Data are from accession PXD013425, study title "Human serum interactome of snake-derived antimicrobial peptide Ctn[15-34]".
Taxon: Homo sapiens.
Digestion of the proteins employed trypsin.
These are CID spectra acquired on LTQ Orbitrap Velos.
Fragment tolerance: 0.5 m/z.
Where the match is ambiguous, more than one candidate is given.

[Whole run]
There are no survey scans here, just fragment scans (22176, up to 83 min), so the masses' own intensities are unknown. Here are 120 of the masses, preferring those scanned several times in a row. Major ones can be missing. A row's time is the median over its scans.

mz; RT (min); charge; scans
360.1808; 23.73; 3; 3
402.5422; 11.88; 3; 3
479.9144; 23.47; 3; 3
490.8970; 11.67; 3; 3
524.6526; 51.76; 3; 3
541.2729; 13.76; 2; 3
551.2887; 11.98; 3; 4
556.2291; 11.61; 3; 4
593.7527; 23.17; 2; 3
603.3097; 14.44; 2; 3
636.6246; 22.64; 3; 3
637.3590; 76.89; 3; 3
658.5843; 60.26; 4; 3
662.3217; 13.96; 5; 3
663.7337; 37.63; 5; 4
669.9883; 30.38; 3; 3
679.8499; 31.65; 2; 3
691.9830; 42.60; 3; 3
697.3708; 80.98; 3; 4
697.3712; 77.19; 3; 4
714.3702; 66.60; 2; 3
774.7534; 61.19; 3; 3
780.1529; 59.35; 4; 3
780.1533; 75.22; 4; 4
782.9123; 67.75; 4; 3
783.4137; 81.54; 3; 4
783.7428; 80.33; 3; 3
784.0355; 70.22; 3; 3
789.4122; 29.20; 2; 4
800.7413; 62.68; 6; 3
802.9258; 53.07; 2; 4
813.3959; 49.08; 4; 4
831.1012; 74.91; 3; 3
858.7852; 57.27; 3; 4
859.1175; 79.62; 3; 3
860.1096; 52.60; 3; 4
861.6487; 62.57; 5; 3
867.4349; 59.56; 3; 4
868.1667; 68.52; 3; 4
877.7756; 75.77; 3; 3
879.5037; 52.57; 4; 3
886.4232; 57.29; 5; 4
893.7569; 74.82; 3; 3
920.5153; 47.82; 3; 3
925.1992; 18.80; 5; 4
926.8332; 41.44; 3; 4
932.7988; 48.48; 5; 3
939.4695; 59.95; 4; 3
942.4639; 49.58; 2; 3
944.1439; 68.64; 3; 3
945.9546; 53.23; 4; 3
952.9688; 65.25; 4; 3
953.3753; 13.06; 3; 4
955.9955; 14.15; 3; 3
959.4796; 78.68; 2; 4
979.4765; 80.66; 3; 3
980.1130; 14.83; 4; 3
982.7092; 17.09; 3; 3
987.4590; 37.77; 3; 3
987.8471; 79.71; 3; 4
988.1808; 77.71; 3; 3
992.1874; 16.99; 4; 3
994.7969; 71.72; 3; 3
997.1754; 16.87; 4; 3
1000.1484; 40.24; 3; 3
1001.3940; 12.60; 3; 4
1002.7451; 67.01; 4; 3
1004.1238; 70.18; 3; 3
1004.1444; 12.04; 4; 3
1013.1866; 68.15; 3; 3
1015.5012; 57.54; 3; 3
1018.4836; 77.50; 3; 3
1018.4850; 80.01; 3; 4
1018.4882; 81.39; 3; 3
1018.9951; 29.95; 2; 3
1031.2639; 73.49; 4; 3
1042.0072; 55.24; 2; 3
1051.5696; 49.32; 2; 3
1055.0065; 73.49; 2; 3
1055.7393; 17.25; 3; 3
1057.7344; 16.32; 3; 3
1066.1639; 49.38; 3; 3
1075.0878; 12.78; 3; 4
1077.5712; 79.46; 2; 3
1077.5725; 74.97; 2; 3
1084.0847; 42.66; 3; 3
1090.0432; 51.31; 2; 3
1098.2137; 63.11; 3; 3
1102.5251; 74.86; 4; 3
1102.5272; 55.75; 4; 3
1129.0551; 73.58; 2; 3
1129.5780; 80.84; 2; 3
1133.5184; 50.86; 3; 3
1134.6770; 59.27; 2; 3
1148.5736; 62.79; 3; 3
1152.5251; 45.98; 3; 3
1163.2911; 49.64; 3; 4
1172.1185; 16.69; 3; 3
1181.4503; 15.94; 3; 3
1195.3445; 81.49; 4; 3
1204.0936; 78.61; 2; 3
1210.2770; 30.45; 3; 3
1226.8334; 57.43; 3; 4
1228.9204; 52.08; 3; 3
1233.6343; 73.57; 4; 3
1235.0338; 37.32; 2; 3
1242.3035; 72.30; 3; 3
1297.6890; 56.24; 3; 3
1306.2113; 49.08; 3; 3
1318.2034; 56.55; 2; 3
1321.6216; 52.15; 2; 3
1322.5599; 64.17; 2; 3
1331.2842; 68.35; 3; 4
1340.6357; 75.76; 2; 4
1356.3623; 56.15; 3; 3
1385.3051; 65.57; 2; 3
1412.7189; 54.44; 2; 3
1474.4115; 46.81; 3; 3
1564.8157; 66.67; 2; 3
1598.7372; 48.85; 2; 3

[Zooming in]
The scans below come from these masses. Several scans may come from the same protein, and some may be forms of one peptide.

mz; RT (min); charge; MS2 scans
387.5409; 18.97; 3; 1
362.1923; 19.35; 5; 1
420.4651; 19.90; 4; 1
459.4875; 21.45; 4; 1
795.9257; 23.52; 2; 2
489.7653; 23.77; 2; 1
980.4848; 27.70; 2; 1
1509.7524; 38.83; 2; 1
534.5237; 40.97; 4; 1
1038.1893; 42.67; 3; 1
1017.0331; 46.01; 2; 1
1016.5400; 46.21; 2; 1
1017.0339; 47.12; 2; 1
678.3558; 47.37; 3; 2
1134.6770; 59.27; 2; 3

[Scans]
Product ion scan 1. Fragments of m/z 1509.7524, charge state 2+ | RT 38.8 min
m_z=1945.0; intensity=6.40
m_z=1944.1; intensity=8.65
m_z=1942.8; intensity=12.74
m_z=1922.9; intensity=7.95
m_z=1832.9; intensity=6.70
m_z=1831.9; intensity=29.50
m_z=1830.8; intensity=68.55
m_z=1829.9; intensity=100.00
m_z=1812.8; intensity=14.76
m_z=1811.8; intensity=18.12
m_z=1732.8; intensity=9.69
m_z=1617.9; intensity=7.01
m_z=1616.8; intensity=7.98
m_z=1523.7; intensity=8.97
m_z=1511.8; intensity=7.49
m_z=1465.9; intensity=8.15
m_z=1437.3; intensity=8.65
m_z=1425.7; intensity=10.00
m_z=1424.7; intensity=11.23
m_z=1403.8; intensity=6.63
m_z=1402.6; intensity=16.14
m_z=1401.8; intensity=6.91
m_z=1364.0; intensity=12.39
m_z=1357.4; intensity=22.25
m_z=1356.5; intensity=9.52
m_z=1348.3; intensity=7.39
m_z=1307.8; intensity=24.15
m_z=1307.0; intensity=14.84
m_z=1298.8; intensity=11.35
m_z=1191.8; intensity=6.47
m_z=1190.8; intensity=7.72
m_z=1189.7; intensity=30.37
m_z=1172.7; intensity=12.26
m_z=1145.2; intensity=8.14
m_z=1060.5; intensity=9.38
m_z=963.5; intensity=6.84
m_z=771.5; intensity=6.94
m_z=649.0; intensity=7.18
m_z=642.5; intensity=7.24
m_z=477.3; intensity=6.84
Peptide: GGKYAATSQVLLPSKDVMQGTDEHVVC[Carbamidomethyl]K
Reliability: 90%
Protein: Immunoglobulin heavy constant mu (IGHM, P01871)
Marked peaks:
| m/z | ion |
|---|---|
| 642.5 | y5+ |
| 771.5 | y6+ |
| 1402.6 | y12+ |
| 1732.8 | y15+ |
| 1829.9 | y16+ |
| 1942.8 | y17+ |
| 477.3 | b5+ |
| 963.5 | b10+ |
| 1189.7 | b12+ |
| 1616.8 | b16+ |
| 1811.8 | y16-H2O+ |
| 1172.7 | y10+ or b12-NH3+ |
| 1190.8 | b12+ isotope |
| 1617.9 | b16+ isotope |
| 1812.8 | y16-H2O+ isotope |
| 1830.8 | y16+ isotope |

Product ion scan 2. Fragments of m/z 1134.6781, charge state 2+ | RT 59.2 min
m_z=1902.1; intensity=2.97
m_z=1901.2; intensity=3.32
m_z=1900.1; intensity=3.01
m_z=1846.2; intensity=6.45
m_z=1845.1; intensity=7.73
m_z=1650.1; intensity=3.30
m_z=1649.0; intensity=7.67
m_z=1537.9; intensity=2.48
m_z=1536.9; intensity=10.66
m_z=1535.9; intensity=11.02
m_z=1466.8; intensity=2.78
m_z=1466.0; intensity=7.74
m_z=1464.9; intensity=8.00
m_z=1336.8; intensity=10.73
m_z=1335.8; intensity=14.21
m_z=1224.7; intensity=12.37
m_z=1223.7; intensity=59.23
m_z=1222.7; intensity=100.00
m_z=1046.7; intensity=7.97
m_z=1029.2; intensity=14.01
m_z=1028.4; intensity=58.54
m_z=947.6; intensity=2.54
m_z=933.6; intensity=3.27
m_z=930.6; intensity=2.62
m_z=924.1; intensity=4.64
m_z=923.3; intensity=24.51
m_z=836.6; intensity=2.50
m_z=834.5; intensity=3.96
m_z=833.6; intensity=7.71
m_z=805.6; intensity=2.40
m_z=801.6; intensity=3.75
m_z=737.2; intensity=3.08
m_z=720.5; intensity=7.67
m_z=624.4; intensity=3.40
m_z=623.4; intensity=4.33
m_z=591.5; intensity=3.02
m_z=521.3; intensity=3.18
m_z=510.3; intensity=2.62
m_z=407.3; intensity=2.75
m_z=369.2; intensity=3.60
Peptide: NVPLPVIAELPPKVSVFVPPR
Reliability: 99%
Protein: Immunoglobulin heavy constant mu (IGHM, P01871) (or a close relative)
Marked peaks:
| m/z | ion |
|---|---|
| 369.2 | y3+ |
| 801.6 | y7+ |
| 1222.7 | y11+ |
| 1335.8 | y12+ |
| 1464.9 | y13+ |
| 1535.9 | y14+ |
| 1649.0 | y15+ |
| 1845.1 | y17+ |
| 923.3 | y17++ |
| 1028.4 | y19++ |
| 521.3 | b5+ |
| 933.6 | b9+ |
| 1046.7 | b10+ |
| 1900.1 | b18+ |
| 407.3 | b4-NH3+ |
| 1223.7 | y11+ isotope |
| 1336.8 | y12+ isotope |
| 1466.0 | y13+ isotope |
| 1650.1 | y15+ isotope |
| 1846.2 | y17+ isotope |
| 1901.2 | b18+ isotope |

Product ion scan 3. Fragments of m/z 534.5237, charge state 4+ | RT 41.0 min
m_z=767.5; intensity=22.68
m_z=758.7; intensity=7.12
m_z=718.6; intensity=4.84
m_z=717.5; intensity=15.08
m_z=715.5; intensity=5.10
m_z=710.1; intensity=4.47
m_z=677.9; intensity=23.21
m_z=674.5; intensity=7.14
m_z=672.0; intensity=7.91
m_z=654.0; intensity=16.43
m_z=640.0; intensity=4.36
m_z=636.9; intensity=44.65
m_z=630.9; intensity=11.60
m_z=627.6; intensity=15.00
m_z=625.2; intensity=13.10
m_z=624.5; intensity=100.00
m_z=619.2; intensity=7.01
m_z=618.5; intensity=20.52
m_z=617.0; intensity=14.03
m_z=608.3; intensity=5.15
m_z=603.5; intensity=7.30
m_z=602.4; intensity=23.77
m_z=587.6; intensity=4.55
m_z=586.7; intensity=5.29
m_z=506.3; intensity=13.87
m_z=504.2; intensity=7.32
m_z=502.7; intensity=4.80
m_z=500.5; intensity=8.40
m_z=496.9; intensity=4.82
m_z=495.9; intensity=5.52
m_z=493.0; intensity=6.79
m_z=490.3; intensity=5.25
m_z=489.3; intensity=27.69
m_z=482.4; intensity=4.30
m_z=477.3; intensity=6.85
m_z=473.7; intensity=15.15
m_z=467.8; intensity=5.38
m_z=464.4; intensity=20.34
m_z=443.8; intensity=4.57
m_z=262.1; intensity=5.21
Peptide: NIHIMEKHDNWDLTQLK
Reliability: 90%
Protein: Serum paraoxonase/lactonase 3 (PON3, Q15166)
Marked peaks:
| m/z | ion |
|---|---|
| 489.3 | y4+ |
| 602.4 | y5+ |
| 717.5 | y6+ |
| 636.9 | y15+++ |
| 617.0 | b10++ |
| 473.7 | b11+++ |
| 767.5 | b12++ |
| 500.5 | y8-H2O++ |
| 490.3 | y4+ isotope |
| 603.5 | y5+ isotope |
| 718.6 | y6+ isotope |

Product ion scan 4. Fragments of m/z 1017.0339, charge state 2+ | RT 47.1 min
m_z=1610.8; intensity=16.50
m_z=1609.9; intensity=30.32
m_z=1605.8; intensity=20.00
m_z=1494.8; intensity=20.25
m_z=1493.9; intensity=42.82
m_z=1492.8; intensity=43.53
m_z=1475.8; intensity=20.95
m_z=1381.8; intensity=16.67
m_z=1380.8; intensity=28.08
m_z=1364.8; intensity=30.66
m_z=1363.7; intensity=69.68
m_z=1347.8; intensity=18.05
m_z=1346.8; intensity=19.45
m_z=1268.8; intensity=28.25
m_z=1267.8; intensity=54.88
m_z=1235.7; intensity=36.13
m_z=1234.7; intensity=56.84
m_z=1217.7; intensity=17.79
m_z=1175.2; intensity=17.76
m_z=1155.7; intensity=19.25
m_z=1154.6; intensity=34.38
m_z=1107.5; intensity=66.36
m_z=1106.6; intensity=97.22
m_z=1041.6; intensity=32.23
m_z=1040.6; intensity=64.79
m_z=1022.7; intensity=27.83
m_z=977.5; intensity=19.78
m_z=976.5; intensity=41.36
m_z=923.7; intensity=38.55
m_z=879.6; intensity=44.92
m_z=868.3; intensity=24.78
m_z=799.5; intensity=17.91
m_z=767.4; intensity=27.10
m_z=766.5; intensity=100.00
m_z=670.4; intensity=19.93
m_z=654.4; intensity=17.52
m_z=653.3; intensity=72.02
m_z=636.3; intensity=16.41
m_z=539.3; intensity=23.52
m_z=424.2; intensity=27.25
Peptide: VAQELEEKLNILNN[Deamidated]NYK
Reliability: 95%
Protein: Apolipoprotein L1 (APOL1, O14791)
Marked peaks:
| m/z | ion |
|---|---|
| 424.2 | y3+ |
| 539.3 | y4+ |
| 653.3 | y5+ |
| 766.5 | y6+ |
| 879.6 | y7+ |
| 1106.6 | y9+ |
| 1234.7 | y10+ |
| 1363.7 | y11+ |
| 1492.8 | y12+ |
| 1605.8 | y13+ |
| 868.3 | y14++ |
| 670.4 | b6+ |
| 799.5 | b7+ |
| 1040.6 | b9+ |
| 1154.6 | b10+ |
| 1267.8 | b11+ |
| 1380.8 | b12+ |
| 1609.9 | b14+ |
| 636.3 | y5-NH3+ |
| 976.5 | y8-NH3+ |
| 1217.7 | y10-NH3+ |
| 1346.8 | y11-NH3+ |
| 1475.8 | y12-NH3+ |
| 1022.7 | b9-H2O+ |
| 654.4 | y5+ isotope |
| 767.4 | y6+ isotope |
| 977.5 | y8-NH3+ isotope |
| 1041.6 | b9+ isotope |
| 1107.5 | y9+ isotope |
| 1155.7 | b10+ isotope |
| 1235.7 | y10+ isotope |
| 1268.8 | b11+ isotope |
| 1347.8 | y11-NH3+ isotope |
| 1364.8 | y11+ isotope |
| 1381.8 | b12+ isotope |
| 1493.9 | y12+ isotope |
| 1610.8 | b14+ isotope |

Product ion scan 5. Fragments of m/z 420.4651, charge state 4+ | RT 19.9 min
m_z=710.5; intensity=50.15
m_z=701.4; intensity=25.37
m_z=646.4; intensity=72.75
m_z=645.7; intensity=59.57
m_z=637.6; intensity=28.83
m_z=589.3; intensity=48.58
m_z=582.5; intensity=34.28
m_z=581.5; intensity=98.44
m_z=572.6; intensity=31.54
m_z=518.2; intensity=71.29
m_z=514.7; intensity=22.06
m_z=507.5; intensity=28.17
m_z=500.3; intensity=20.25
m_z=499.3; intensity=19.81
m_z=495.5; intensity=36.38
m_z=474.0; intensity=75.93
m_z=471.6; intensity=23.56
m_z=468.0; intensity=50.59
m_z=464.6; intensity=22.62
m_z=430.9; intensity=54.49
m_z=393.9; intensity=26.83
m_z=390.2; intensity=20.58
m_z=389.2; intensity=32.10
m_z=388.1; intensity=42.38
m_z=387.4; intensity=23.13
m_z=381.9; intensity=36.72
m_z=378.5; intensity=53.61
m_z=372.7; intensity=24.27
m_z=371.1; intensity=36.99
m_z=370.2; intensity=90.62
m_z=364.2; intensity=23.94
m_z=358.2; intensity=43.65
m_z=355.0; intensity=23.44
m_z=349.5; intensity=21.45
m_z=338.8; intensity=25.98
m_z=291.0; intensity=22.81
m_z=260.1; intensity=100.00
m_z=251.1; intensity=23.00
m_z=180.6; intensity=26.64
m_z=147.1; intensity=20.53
Peptide: HLHEGAKSETAEELK
Reliability: 99%
Protein: Apolipoprotein L1 (APOL1, O14791)
Marked peaks:
| m/z | ion |
|---|---|
| 147.1 | y1+ |
| 260.1 | y2+ |
| 389.2 | y3+ |
| 518.2 | y4+ |
| 589.3 | y5+ |
| 646.4 | y12++ |
| 514.7 | y14+++ |
| 251.1 | b2+ |
| 387.4 | b7++ |
| 430.9 | b8++ |
| 495.5 | b9++ |
| 710.5 | b13++ |
| 474.0 | b13+++ |
| 370.2 | b3-H2O+ |
| 701.4 | b13-H2O++ |
| 388.1 | b3+ or b11+++ |
| 581.5 | b11++ or y11++ |

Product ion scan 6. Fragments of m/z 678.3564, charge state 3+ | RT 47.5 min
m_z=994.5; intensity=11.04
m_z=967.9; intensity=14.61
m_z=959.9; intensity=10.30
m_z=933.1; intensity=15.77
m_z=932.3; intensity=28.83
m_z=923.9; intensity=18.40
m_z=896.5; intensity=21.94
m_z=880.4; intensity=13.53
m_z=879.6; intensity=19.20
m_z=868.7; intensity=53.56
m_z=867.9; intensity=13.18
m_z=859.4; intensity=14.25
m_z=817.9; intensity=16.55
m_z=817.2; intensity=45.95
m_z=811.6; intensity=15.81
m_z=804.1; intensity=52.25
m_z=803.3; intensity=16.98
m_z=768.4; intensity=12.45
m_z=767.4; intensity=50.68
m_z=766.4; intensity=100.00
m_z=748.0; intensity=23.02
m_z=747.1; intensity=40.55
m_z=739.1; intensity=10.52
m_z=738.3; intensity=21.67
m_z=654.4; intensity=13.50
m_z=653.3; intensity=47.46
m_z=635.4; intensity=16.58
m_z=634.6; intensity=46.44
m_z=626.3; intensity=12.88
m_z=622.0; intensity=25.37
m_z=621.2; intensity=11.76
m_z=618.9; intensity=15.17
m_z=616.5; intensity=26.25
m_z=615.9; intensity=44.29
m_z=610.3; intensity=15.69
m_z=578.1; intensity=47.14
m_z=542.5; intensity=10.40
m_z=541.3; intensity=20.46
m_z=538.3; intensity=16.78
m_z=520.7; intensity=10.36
The same neutral mass as scan 4, at another charge and at about the same time. A modification may sit on another residue here, which would move the fragments between the two sites. Recurring here: scan 4's y5+, y6+, y7+ and y14++.
Peptide: VAQELEEKLNILN[Deamidated]NNYK
Reliability: 60%
Competing matches: VAQELEEKLNILNN[Deamidated]NYK (20%); VAQELEEKLNILNNN[Deamidated]YK (15%)
The doubt is over which residue is modified.
Protein: Apolipoprotein L1 (APOL1, O14791)
Marked peaks for the first candidate:
| m/z | ion |
|---|---|
| 538.3 | y4+ |
| 653.3 | y5+ |
| 766.4 | y6+ |
| 879.6 | y7+ |
| 747.1 | y12++ |
| 867.9 | y14++ |
| 932.3 | y15++ |
| 967.9 | y16++ |
| 541.3 | b5+ |
| 520.7 | b9++ |
| 578.1 | b10++ |
| 634.6 | b11++ |
| 654.4 | y5+ isotope |
| 767.4 | y6+ isotope |
| 880.4 | y7+ isotope |

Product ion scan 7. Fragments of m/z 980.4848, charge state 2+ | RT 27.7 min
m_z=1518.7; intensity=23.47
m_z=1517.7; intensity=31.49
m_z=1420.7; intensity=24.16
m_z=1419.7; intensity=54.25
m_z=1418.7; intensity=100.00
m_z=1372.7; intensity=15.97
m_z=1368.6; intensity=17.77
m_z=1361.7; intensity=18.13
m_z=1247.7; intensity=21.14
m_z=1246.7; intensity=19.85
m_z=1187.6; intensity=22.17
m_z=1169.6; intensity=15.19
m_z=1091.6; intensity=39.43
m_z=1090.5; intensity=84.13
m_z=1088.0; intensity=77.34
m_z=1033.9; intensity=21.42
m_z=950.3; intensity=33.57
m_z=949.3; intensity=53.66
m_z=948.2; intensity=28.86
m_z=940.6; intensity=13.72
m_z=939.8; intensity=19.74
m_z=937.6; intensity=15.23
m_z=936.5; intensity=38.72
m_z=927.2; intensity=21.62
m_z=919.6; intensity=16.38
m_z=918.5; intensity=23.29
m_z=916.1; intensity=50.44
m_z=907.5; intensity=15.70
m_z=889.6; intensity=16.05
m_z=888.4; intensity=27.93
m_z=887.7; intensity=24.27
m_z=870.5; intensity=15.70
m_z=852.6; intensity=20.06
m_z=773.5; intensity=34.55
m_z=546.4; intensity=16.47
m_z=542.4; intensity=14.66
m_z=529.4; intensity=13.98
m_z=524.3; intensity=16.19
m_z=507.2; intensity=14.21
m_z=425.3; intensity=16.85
Peptide: EGKQVGS[Formyl]GVTTDQVQAEAK
Reliability: 90%
Protein: Immunoglobulin heavy constant mu (IGHM, P01871) (or a close relative)
Marked peaks:
| m/z | ion |
|---|---|
| 546.4 | y5+ |
| 773.5 | y7+ |
| 888.4 | y8+ |
| 1090.5 | y10+ |
| 1246.7 | y12+ |
| 1361.7 | y13+ |
| 1418.7 | y14+ |
| 1517.7 | y15+ |
| 887.7 | y17++ |
| 916.1 | y18++ |
| 542.4 | b5+ |
| 870.5 | b9+ |
| 1187.6 | b12+ |
| 425.3 | b4-H2O+ |
| 524.3 | b5-H2O+ |
| 1169.6 | b12-H2O+ |
| 889.6 | y8+ isotope |
| 1091.6 | y10+ isotope |
| 1419.7 | y14+ isotope |
| 1518.7 | y15+ isotope |

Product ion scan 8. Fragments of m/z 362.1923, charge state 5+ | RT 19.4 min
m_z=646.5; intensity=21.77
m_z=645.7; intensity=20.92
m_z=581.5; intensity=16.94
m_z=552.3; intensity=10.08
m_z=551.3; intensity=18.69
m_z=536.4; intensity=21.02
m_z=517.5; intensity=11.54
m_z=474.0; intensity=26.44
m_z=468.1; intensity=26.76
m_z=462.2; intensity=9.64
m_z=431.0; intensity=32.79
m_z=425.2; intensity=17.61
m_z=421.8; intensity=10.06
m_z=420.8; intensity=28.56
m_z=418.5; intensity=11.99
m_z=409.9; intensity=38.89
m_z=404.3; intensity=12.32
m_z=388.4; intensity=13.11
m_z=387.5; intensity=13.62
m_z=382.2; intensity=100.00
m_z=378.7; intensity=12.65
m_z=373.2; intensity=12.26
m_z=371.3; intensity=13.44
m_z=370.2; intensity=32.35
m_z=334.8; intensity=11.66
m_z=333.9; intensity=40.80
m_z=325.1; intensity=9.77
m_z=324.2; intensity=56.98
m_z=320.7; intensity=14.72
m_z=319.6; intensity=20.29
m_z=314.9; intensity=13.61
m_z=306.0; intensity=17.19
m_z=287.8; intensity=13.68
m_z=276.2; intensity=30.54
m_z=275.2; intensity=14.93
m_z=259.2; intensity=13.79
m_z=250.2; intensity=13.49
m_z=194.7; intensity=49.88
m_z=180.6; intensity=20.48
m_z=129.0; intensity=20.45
Against scan 5, the neutral mass is about 128.09 Da heavier. Shared peaks include scan 5's b7++. Shifted by that mass: scan 5's y1+ to 275.2 (y2+ here), y4+ to 646.5 (y5+ here).
Peptide: HLHEGAKSETAEELKK
Reliability: 99%
Protein: Apolipoprotein L1 (APOL1, O14791)
Marked peaks:
| m/z | ion |
|---|---|
| 275.2 | y2+ |
| 646.5 | y5+ |
| 409.9 | y7++ |
| 387.5 | b7++ |
| 581.5 | b11++ |
| 194.7 | b3++ or y3++ |
| 259.2 | b4++ or y4++ |
| 287.8 | b5++ or b8+++ |
| 370.2 | b3-H2O+ or y3-H2O+ |
| 517.5 | y4+ or b4+ |

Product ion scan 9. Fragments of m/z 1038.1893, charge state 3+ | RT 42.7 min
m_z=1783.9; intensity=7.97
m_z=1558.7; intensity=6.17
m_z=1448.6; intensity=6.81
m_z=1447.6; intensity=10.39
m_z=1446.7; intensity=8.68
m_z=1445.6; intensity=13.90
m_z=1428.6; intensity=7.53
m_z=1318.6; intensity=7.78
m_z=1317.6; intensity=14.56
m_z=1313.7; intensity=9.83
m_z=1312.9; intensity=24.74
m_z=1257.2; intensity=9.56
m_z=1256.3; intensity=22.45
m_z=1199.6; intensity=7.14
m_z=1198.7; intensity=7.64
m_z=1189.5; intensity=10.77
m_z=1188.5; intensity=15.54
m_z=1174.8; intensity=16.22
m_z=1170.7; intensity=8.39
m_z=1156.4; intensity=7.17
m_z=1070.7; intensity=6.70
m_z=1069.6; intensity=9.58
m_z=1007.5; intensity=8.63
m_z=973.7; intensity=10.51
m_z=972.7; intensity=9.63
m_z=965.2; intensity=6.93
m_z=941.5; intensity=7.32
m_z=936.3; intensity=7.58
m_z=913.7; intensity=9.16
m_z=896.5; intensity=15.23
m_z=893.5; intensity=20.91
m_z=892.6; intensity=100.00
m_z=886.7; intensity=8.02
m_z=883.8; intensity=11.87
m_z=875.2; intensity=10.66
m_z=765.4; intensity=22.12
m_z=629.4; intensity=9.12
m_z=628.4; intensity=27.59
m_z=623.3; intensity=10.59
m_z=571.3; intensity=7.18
Peptide: SSQSVLYSSNNKNYLAWYQQKPGQPPK
Reliability: 90%
Protein: Immunoglobulin kappa variable 4-1 (IGKV4-1, P06312)
Marked peaks:
| m/z | ion |
|---|---|
| 623.3 | y6+ |
| 1007.5 | y9+ |
| 1170.7 | y10+ |
| 973.7 | y16++ |
| 1174.8 | y20++ |
| 1256.3 | y21++ |
| 1312.9 | y22++ |
| 765.4 | b7+ |

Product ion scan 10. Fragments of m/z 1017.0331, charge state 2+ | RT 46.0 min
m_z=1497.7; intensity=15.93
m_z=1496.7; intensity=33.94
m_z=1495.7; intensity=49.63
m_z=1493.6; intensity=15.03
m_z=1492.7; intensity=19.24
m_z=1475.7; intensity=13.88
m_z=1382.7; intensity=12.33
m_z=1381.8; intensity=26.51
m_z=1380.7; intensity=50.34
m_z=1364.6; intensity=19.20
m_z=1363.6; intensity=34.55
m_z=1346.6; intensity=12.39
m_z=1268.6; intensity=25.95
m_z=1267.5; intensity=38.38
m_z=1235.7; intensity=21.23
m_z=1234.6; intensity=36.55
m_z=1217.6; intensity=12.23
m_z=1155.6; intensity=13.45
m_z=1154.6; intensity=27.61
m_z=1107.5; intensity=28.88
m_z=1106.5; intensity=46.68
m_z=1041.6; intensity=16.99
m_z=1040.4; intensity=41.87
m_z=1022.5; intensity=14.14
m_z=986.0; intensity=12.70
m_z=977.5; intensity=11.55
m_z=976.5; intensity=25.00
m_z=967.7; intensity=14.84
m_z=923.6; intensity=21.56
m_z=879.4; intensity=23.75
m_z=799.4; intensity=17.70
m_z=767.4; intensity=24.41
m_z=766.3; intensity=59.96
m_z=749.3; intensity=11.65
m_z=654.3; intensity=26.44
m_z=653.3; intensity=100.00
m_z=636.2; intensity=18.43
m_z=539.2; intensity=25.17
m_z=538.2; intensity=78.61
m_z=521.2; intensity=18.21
The same precursor as scan 4. A modification may sit on another residue here, which would move the fragments between the two sites. Shared peaks include that scan's b11+, b12+, y6+, y7+, y9+, y10+, y11+ and y12+.
Peptide: VAQELEEKLNILN[Deamidated]NNYK
Reliability: 80%
Competing matches: VAQELEEKLNILNNN[Deamidated]YK (10%); VAQELEEKLNILNN[Deamidated]NYK (5%)
The doubt is over which residue is modified.
Protein: Apolipoprotein L1 (APOL1, O14791)
Marked peaks for the first candidate:
| m/z | ion |
|---|---|
| 538.2 | y4+ |
| 766.3 | y6+ |
| 879.4 | y7+ |
| 1106.5 | y9+ |
| 1234.6 | y10+ |
| 1363.6 | y11+ |
| 1492.7 | y12+ |
| 967.7 | y16++ |
| 799.4 | b7+ |
| 1040.4 | b9+ |
| 1154.6 | b10+ |
| 1267.5 | b11+ |
| 1380.7 | b12+ |
| 1495.7 | b13+ |
| 636.2 | y5-NH3+ |
| 749.3 | y6-NH3+ |
| 976.5 | y8-NH3+ |
| 1217.6 | y10-NH3+ |
| 1346.6 | y11-NH3+ |
| 1475.7 | y12-NH3+ |
| 1022.5 | b9-H2O+ |
| 521.2 | y4-NH3+ or b9++ |
| 653.3 | y5+ or b6-NH3+ |
| 539.2 | y4+ isotope |
| 767.4 | y6+ isotope |
| 977.5 | y8-NH3+ isotope |
| 1041.6 | b9+ isotope |
| 1107.5 | y9+ isotope |
| 1155.6 | b10+ isotope |
| 1235.7 | y10+ isotope |
| 1268.6 | b11+ isotope |
| 1364.6 | y11+ isotope |
| 1381.8 | b12+ isotope |
| 1493.6 | y12+ isotope |
| 1496.7 | b13+ isotope |

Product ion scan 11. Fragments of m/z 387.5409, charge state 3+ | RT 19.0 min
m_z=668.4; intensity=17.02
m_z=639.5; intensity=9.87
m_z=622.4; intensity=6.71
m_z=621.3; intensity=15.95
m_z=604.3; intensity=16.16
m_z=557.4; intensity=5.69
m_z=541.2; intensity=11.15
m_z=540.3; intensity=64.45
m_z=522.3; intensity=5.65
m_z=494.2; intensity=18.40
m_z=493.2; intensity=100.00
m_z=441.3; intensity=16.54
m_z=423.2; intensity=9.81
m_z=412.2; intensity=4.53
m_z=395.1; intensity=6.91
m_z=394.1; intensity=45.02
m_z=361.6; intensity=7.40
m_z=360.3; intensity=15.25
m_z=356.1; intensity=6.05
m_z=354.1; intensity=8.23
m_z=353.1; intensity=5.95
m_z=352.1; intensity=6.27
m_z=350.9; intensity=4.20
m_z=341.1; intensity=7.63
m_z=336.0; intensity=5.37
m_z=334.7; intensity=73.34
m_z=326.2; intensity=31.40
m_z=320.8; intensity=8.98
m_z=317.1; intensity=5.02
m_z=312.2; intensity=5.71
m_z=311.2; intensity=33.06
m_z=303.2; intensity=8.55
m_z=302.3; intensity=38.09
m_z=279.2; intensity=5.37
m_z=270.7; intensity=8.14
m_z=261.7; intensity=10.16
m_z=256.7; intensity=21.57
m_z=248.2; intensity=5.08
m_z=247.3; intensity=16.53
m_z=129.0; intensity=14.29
Peptide: QPGASVKVSC[Carbamidomethyl]K
Reliability: 99%
Protein: Probable non-functional immunoglobulin heavy variable 7-81 (IGHV7-81, A0A0B4J1V7)
Marked peaks:
| m/z | ion |
|---|---|
| 394.1 | y3+ |
| 493.2 | y4+ |
| 247.3 | y4++ |
| 621.3 | y5+ |
| 311.2 | y5++ |
| 354.1 | b4+ |
| 441.3 | b5+ |
| 540.3 | b6+ |
| 270.7 | b6++ |
| 668.4 | b7+ |
| 334.7 | b7++ |
| 129.0 | y1-H2O+ |
| 604.3 | y5-NH3+ |
| 302.3 | y5-H2O++ |
| 423.2 | b5-H2O+ |
| 522.3 | b6-H2O+ |
| 261.7 | b6-H2O++ |
| 395.1 | y3+ isotope |
| 494.2 | y4+ isotope |
| 541.2 | b6+ isotope |
| 622.4 | y5+ isotope |

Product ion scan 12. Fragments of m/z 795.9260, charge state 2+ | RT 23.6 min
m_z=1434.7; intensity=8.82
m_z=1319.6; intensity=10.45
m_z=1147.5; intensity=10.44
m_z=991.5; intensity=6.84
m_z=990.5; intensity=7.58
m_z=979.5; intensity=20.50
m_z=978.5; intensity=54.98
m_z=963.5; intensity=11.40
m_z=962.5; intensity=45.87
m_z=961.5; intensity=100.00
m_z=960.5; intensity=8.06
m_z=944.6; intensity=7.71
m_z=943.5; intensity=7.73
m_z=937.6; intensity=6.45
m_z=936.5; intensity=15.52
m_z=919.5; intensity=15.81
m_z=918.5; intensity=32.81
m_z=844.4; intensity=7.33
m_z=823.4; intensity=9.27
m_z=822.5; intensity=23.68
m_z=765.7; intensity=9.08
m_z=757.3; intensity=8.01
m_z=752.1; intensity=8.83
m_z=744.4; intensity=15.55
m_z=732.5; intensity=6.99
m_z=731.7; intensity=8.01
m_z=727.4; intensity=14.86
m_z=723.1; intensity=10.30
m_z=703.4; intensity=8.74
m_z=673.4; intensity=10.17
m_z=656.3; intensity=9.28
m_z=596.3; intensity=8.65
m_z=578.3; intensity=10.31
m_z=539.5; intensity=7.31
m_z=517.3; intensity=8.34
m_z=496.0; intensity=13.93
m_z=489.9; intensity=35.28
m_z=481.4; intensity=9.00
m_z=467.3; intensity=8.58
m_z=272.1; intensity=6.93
Peptide: ANLQSVPHASASRPR
Reliability: 90%
Protein: Apolipoprotein L1 (APOL1, O14791)
Marked peaks:
| m/z | ion |
|---|---|
| 272.1 | y2+ |
| 673.4 | y6+ |
| 744.4 | y7+ |
| 978.5 | y9+ |
| 489.9 | y9++ |
| 539.5 | y10++ |
| 703.4 | y13++ |
| 918.5 | b9+ |
| 1319.6 | b13+ |
| 656.3 | y6-NH3+ |
| 727.4 | y7-NH3+ |
| 960.5 | y9-H2O+ |
| 961.5 | y9-NH3+ |
| 1147.5 | y11-NH3+ |
| 596.3 | b6-NH3+ |
| 919.5 | b9+ isotope |
| 962.5 | y9-NH3+ isotope |
| 979.5 | y9+ isotope |

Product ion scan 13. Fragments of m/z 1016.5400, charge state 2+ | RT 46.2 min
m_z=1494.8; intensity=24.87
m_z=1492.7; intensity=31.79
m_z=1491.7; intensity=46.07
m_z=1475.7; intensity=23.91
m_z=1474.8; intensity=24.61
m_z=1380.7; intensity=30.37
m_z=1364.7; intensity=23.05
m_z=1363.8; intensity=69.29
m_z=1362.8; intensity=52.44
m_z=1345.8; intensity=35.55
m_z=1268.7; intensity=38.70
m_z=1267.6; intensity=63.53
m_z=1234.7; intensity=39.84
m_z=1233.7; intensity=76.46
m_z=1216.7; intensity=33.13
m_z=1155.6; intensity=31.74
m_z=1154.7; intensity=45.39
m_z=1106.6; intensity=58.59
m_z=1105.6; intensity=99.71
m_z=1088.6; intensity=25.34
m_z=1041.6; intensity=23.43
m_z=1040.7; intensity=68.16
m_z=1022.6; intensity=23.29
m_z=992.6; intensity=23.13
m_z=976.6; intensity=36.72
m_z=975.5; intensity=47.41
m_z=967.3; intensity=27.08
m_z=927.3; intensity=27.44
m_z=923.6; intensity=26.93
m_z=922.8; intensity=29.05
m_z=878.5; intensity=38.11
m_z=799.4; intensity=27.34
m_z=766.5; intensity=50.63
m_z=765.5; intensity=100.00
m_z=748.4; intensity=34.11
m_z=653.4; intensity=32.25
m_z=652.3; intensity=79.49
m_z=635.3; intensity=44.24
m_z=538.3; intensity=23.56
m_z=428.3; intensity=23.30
Against scan 4, this peptide measures about 0.99 Da lighter. The peaks in common include that scan's b7+, b9+, b10+, b11+ and b12+.
Peptide: VAQELEEKLNILNNNYK
Reliability: 99%
Protein: Apolipoprotein L1 (APOL1, O14791)
Marked peaks:
| m/z | ion |
|---|---|
| 538.3 | y4+ |
| 652.3 | y5+ |
| 765.5 | y6+ |
| 878.5 | y7+ |
| 992.6 | y8+ |
| 1105.6 | y9+ |
| 1233.7 | y10+ |
| 1362.8 | y11+ |
| 1491.7 | y12+ |
| 967.3 | y16++ |
| 428.3 | b4+ |
| 799.4 | b7+ |
| 927.3 | b8+ |
| 1040.7 | b9+ |
| 1154.7 | b10+ |
| 1267.6 | b11+ |
| 1380.7 | b12+ |
| 1494.8 | b13+ |
| 1088.6 | y9-NH3+ |
| 1474.8 | y12-NH3+ |
| 922.8 | y15-H2O++ |
| 1022.6 | b9-H2O+ |
| 653.4 | y5+ isotope |
| 766.5 | y6+ isotope |
| 1041.6 | b9+ isotope |
| 1106.6 | y9+ isotope |
| 1155.6 | b10+ isotope |
| 1234.7 | y10+ isotope |
| 1268.7 | b11+ isotope |
| 1475.7 | y12-NH3+ isotope |
| 1492.7 | y12+ isotope |

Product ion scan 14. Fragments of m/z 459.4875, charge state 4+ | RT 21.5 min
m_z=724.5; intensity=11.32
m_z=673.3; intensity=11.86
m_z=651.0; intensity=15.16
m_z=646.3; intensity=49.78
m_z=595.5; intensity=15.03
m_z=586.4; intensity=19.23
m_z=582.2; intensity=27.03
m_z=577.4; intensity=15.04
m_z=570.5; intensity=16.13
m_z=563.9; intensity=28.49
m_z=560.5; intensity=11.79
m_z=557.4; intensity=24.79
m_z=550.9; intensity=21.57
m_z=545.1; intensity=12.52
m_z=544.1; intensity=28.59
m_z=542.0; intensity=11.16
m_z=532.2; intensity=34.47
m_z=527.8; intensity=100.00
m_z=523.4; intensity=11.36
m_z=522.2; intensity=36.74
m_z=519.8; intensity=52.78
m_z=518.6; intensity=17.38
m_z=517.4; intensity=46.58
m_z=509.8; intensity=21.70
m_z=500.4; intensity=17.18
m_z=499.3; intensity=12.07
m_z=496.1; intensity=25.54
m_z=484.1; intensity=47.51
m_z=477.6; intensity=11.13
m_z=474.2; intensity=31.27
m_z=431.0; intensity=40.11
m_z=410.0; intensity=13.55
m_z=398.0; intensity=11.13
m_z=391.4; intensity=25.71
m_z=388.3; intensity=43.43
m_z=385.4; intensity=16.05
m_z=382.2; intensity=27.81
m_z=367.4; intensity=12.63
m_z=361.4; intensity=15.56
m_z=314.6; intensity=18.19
Peptide: [Formyl]-HLHEGAKSETAEELKK
Reliability: 55%
Competing matches: HLHEGAKS[Formyl]ETAEELKK (20%); something else (25%)
The doubt is over which residue is modified.
Protein: Apolipoprotein L1 (APOL1, O14791), if the peptide is right
Marked peaks for the first candidate:
| m/z | ion |
|---|---|
| 388.3 | y3+ |
| 517.4 | y4+ |
| 646.3 | y5+ |
| 431.0 | y12+++ |
| 519.8 | y14+++ |
| 673.3 | b6+ |
| 595.5 | b11++ |
| 724.5 | b13++ |
| 499.3 | y4-H2O+ |
| 474.2 | y8++ or y13+++ |
| 518.6 | y4+ isotope |

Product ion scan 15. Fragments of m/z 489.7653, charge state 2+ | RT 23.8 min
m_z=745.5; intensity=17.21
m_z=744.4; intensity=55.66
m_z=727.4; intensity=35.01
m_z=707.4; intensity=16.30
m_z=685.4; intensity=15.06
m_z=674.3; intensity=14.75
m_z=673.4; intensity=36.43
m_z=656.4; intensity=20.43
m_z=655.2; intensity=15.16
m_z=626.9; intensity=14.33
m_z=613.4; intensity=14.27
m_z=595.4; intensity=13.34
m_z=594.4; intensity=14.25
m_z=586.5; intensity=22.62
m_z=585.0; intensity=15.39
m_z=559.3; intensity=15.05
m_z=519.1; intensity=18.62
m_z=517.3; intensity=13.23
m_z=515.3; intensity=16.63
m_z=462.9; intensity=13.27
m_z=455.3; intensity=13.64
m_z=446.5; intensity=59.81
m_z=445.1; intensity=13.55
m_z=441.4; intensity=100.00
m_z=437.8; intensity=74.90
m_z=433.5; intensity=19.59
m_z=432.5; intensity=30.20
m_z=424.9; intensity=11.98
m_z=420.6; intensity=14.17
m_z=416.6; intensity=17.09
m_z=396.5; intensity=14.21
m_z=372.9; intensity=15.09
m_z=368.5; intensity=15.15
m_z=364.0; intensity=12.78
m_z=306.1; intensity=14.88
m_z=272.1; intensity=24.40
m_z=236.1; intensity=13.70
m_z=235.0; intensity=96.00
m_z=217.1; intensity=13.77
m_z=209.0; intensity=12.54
Compared with scan 12, this peptide measures about 612.32 Da lighter. The peaks in common include scan 12's y2+, y6+ and y7+. Shifted by that mass: that scan's b9+ to 306.1 (b3+ here), b13+ to 707.4 (b7+ here).
Peptide: PHASASRPR
Reliability: 99%
Protein: Apolipoprotein L1 (APOL1, O14791)
Marked peaks:
| m/z | ion |
|---|---|
| 272.1 | y2+ |
| 515.3 | y4+ |
| 586.5 | y5+ |
| 673.4 | y6+ |
| 744.4 | y7+ |
| 372.9 | y7++ |
| 441.4 | y8++ |
| 235.0 | b2+ |
| 306.1 | b3+ |
| 707.4 | b7+ |
| 727.4 | y7-NH3+ |
| 217.1 | b2-H2O+ |
| 674.3 | y6+ isotope |
| 745.5 | y7+ isotope |

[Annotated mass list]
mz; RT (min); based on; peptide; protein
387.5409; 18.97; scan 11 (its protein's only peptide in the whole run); QPGASVKVSC[Carbamidomethyl]K; IGHV7-81 (rests on one peptide)
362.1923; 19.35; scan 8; HLHEGAKSETAEELKK; APOL1
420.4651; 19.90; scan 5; HLHEGAKSETAEELK; APOL1
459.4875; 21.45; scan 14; [Formyl]-HLHEGAKSETAEELKK (uncertain); APOL1, if the peptide is right
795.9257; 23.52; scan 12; ANLQSVPHASASRPR; APOL1
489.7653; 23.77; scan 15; PHASASRPR; APOL1
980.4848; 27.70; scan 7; EGKQVGS[Formyl]GVTTDQVQAEAK; IGHM (or a close relative)
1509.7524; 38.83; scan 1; GGKYAATSQVLLPSKDVMQGTDEHVVC[Carbamidomethyl]K; IGHM
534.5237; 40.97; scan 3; NIHIMEKHDNWDLTQLK; PON3
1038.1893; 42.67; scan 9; SSQSVLYSSNNKNYLAWYQQKPGQPPK; IGKV4-1
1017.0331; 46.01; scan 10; VAQELEEKLNILN[Deamidated]NNYK (site uncertain); APOL1
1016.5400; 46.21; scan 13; VAQELEEKLNILNNNYK; APOL1
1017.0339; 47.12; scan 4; VAQELEEKLNILNN[Deamidated]NYK; APOL1
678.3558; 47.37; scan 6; VAQELEEKLNILN[Deamidated]NNYK (site uncertain); APOL1
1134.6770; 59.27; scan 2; NVPLPVIAELPPKVSVFVPPR; IGHM (or a close relative)

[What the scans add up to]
- Scans 1, 2 and 7: 3 peptides of Immunoglobulin heavy constant mu (IGHM, P01871). These scans cover residues 62-89, 100-120 and 151-169 of its 474 residues. 2 of the peptides could also come from a close relative.
- Scans 4, 5, 6, 8, 10, 12, 13 and 15: 5 peptides of Apolipoprotein L1 (APOL1, O14791). These scans cover residues 291-305 and 358-390 of its 398 residues. Scan 14 may belong here too.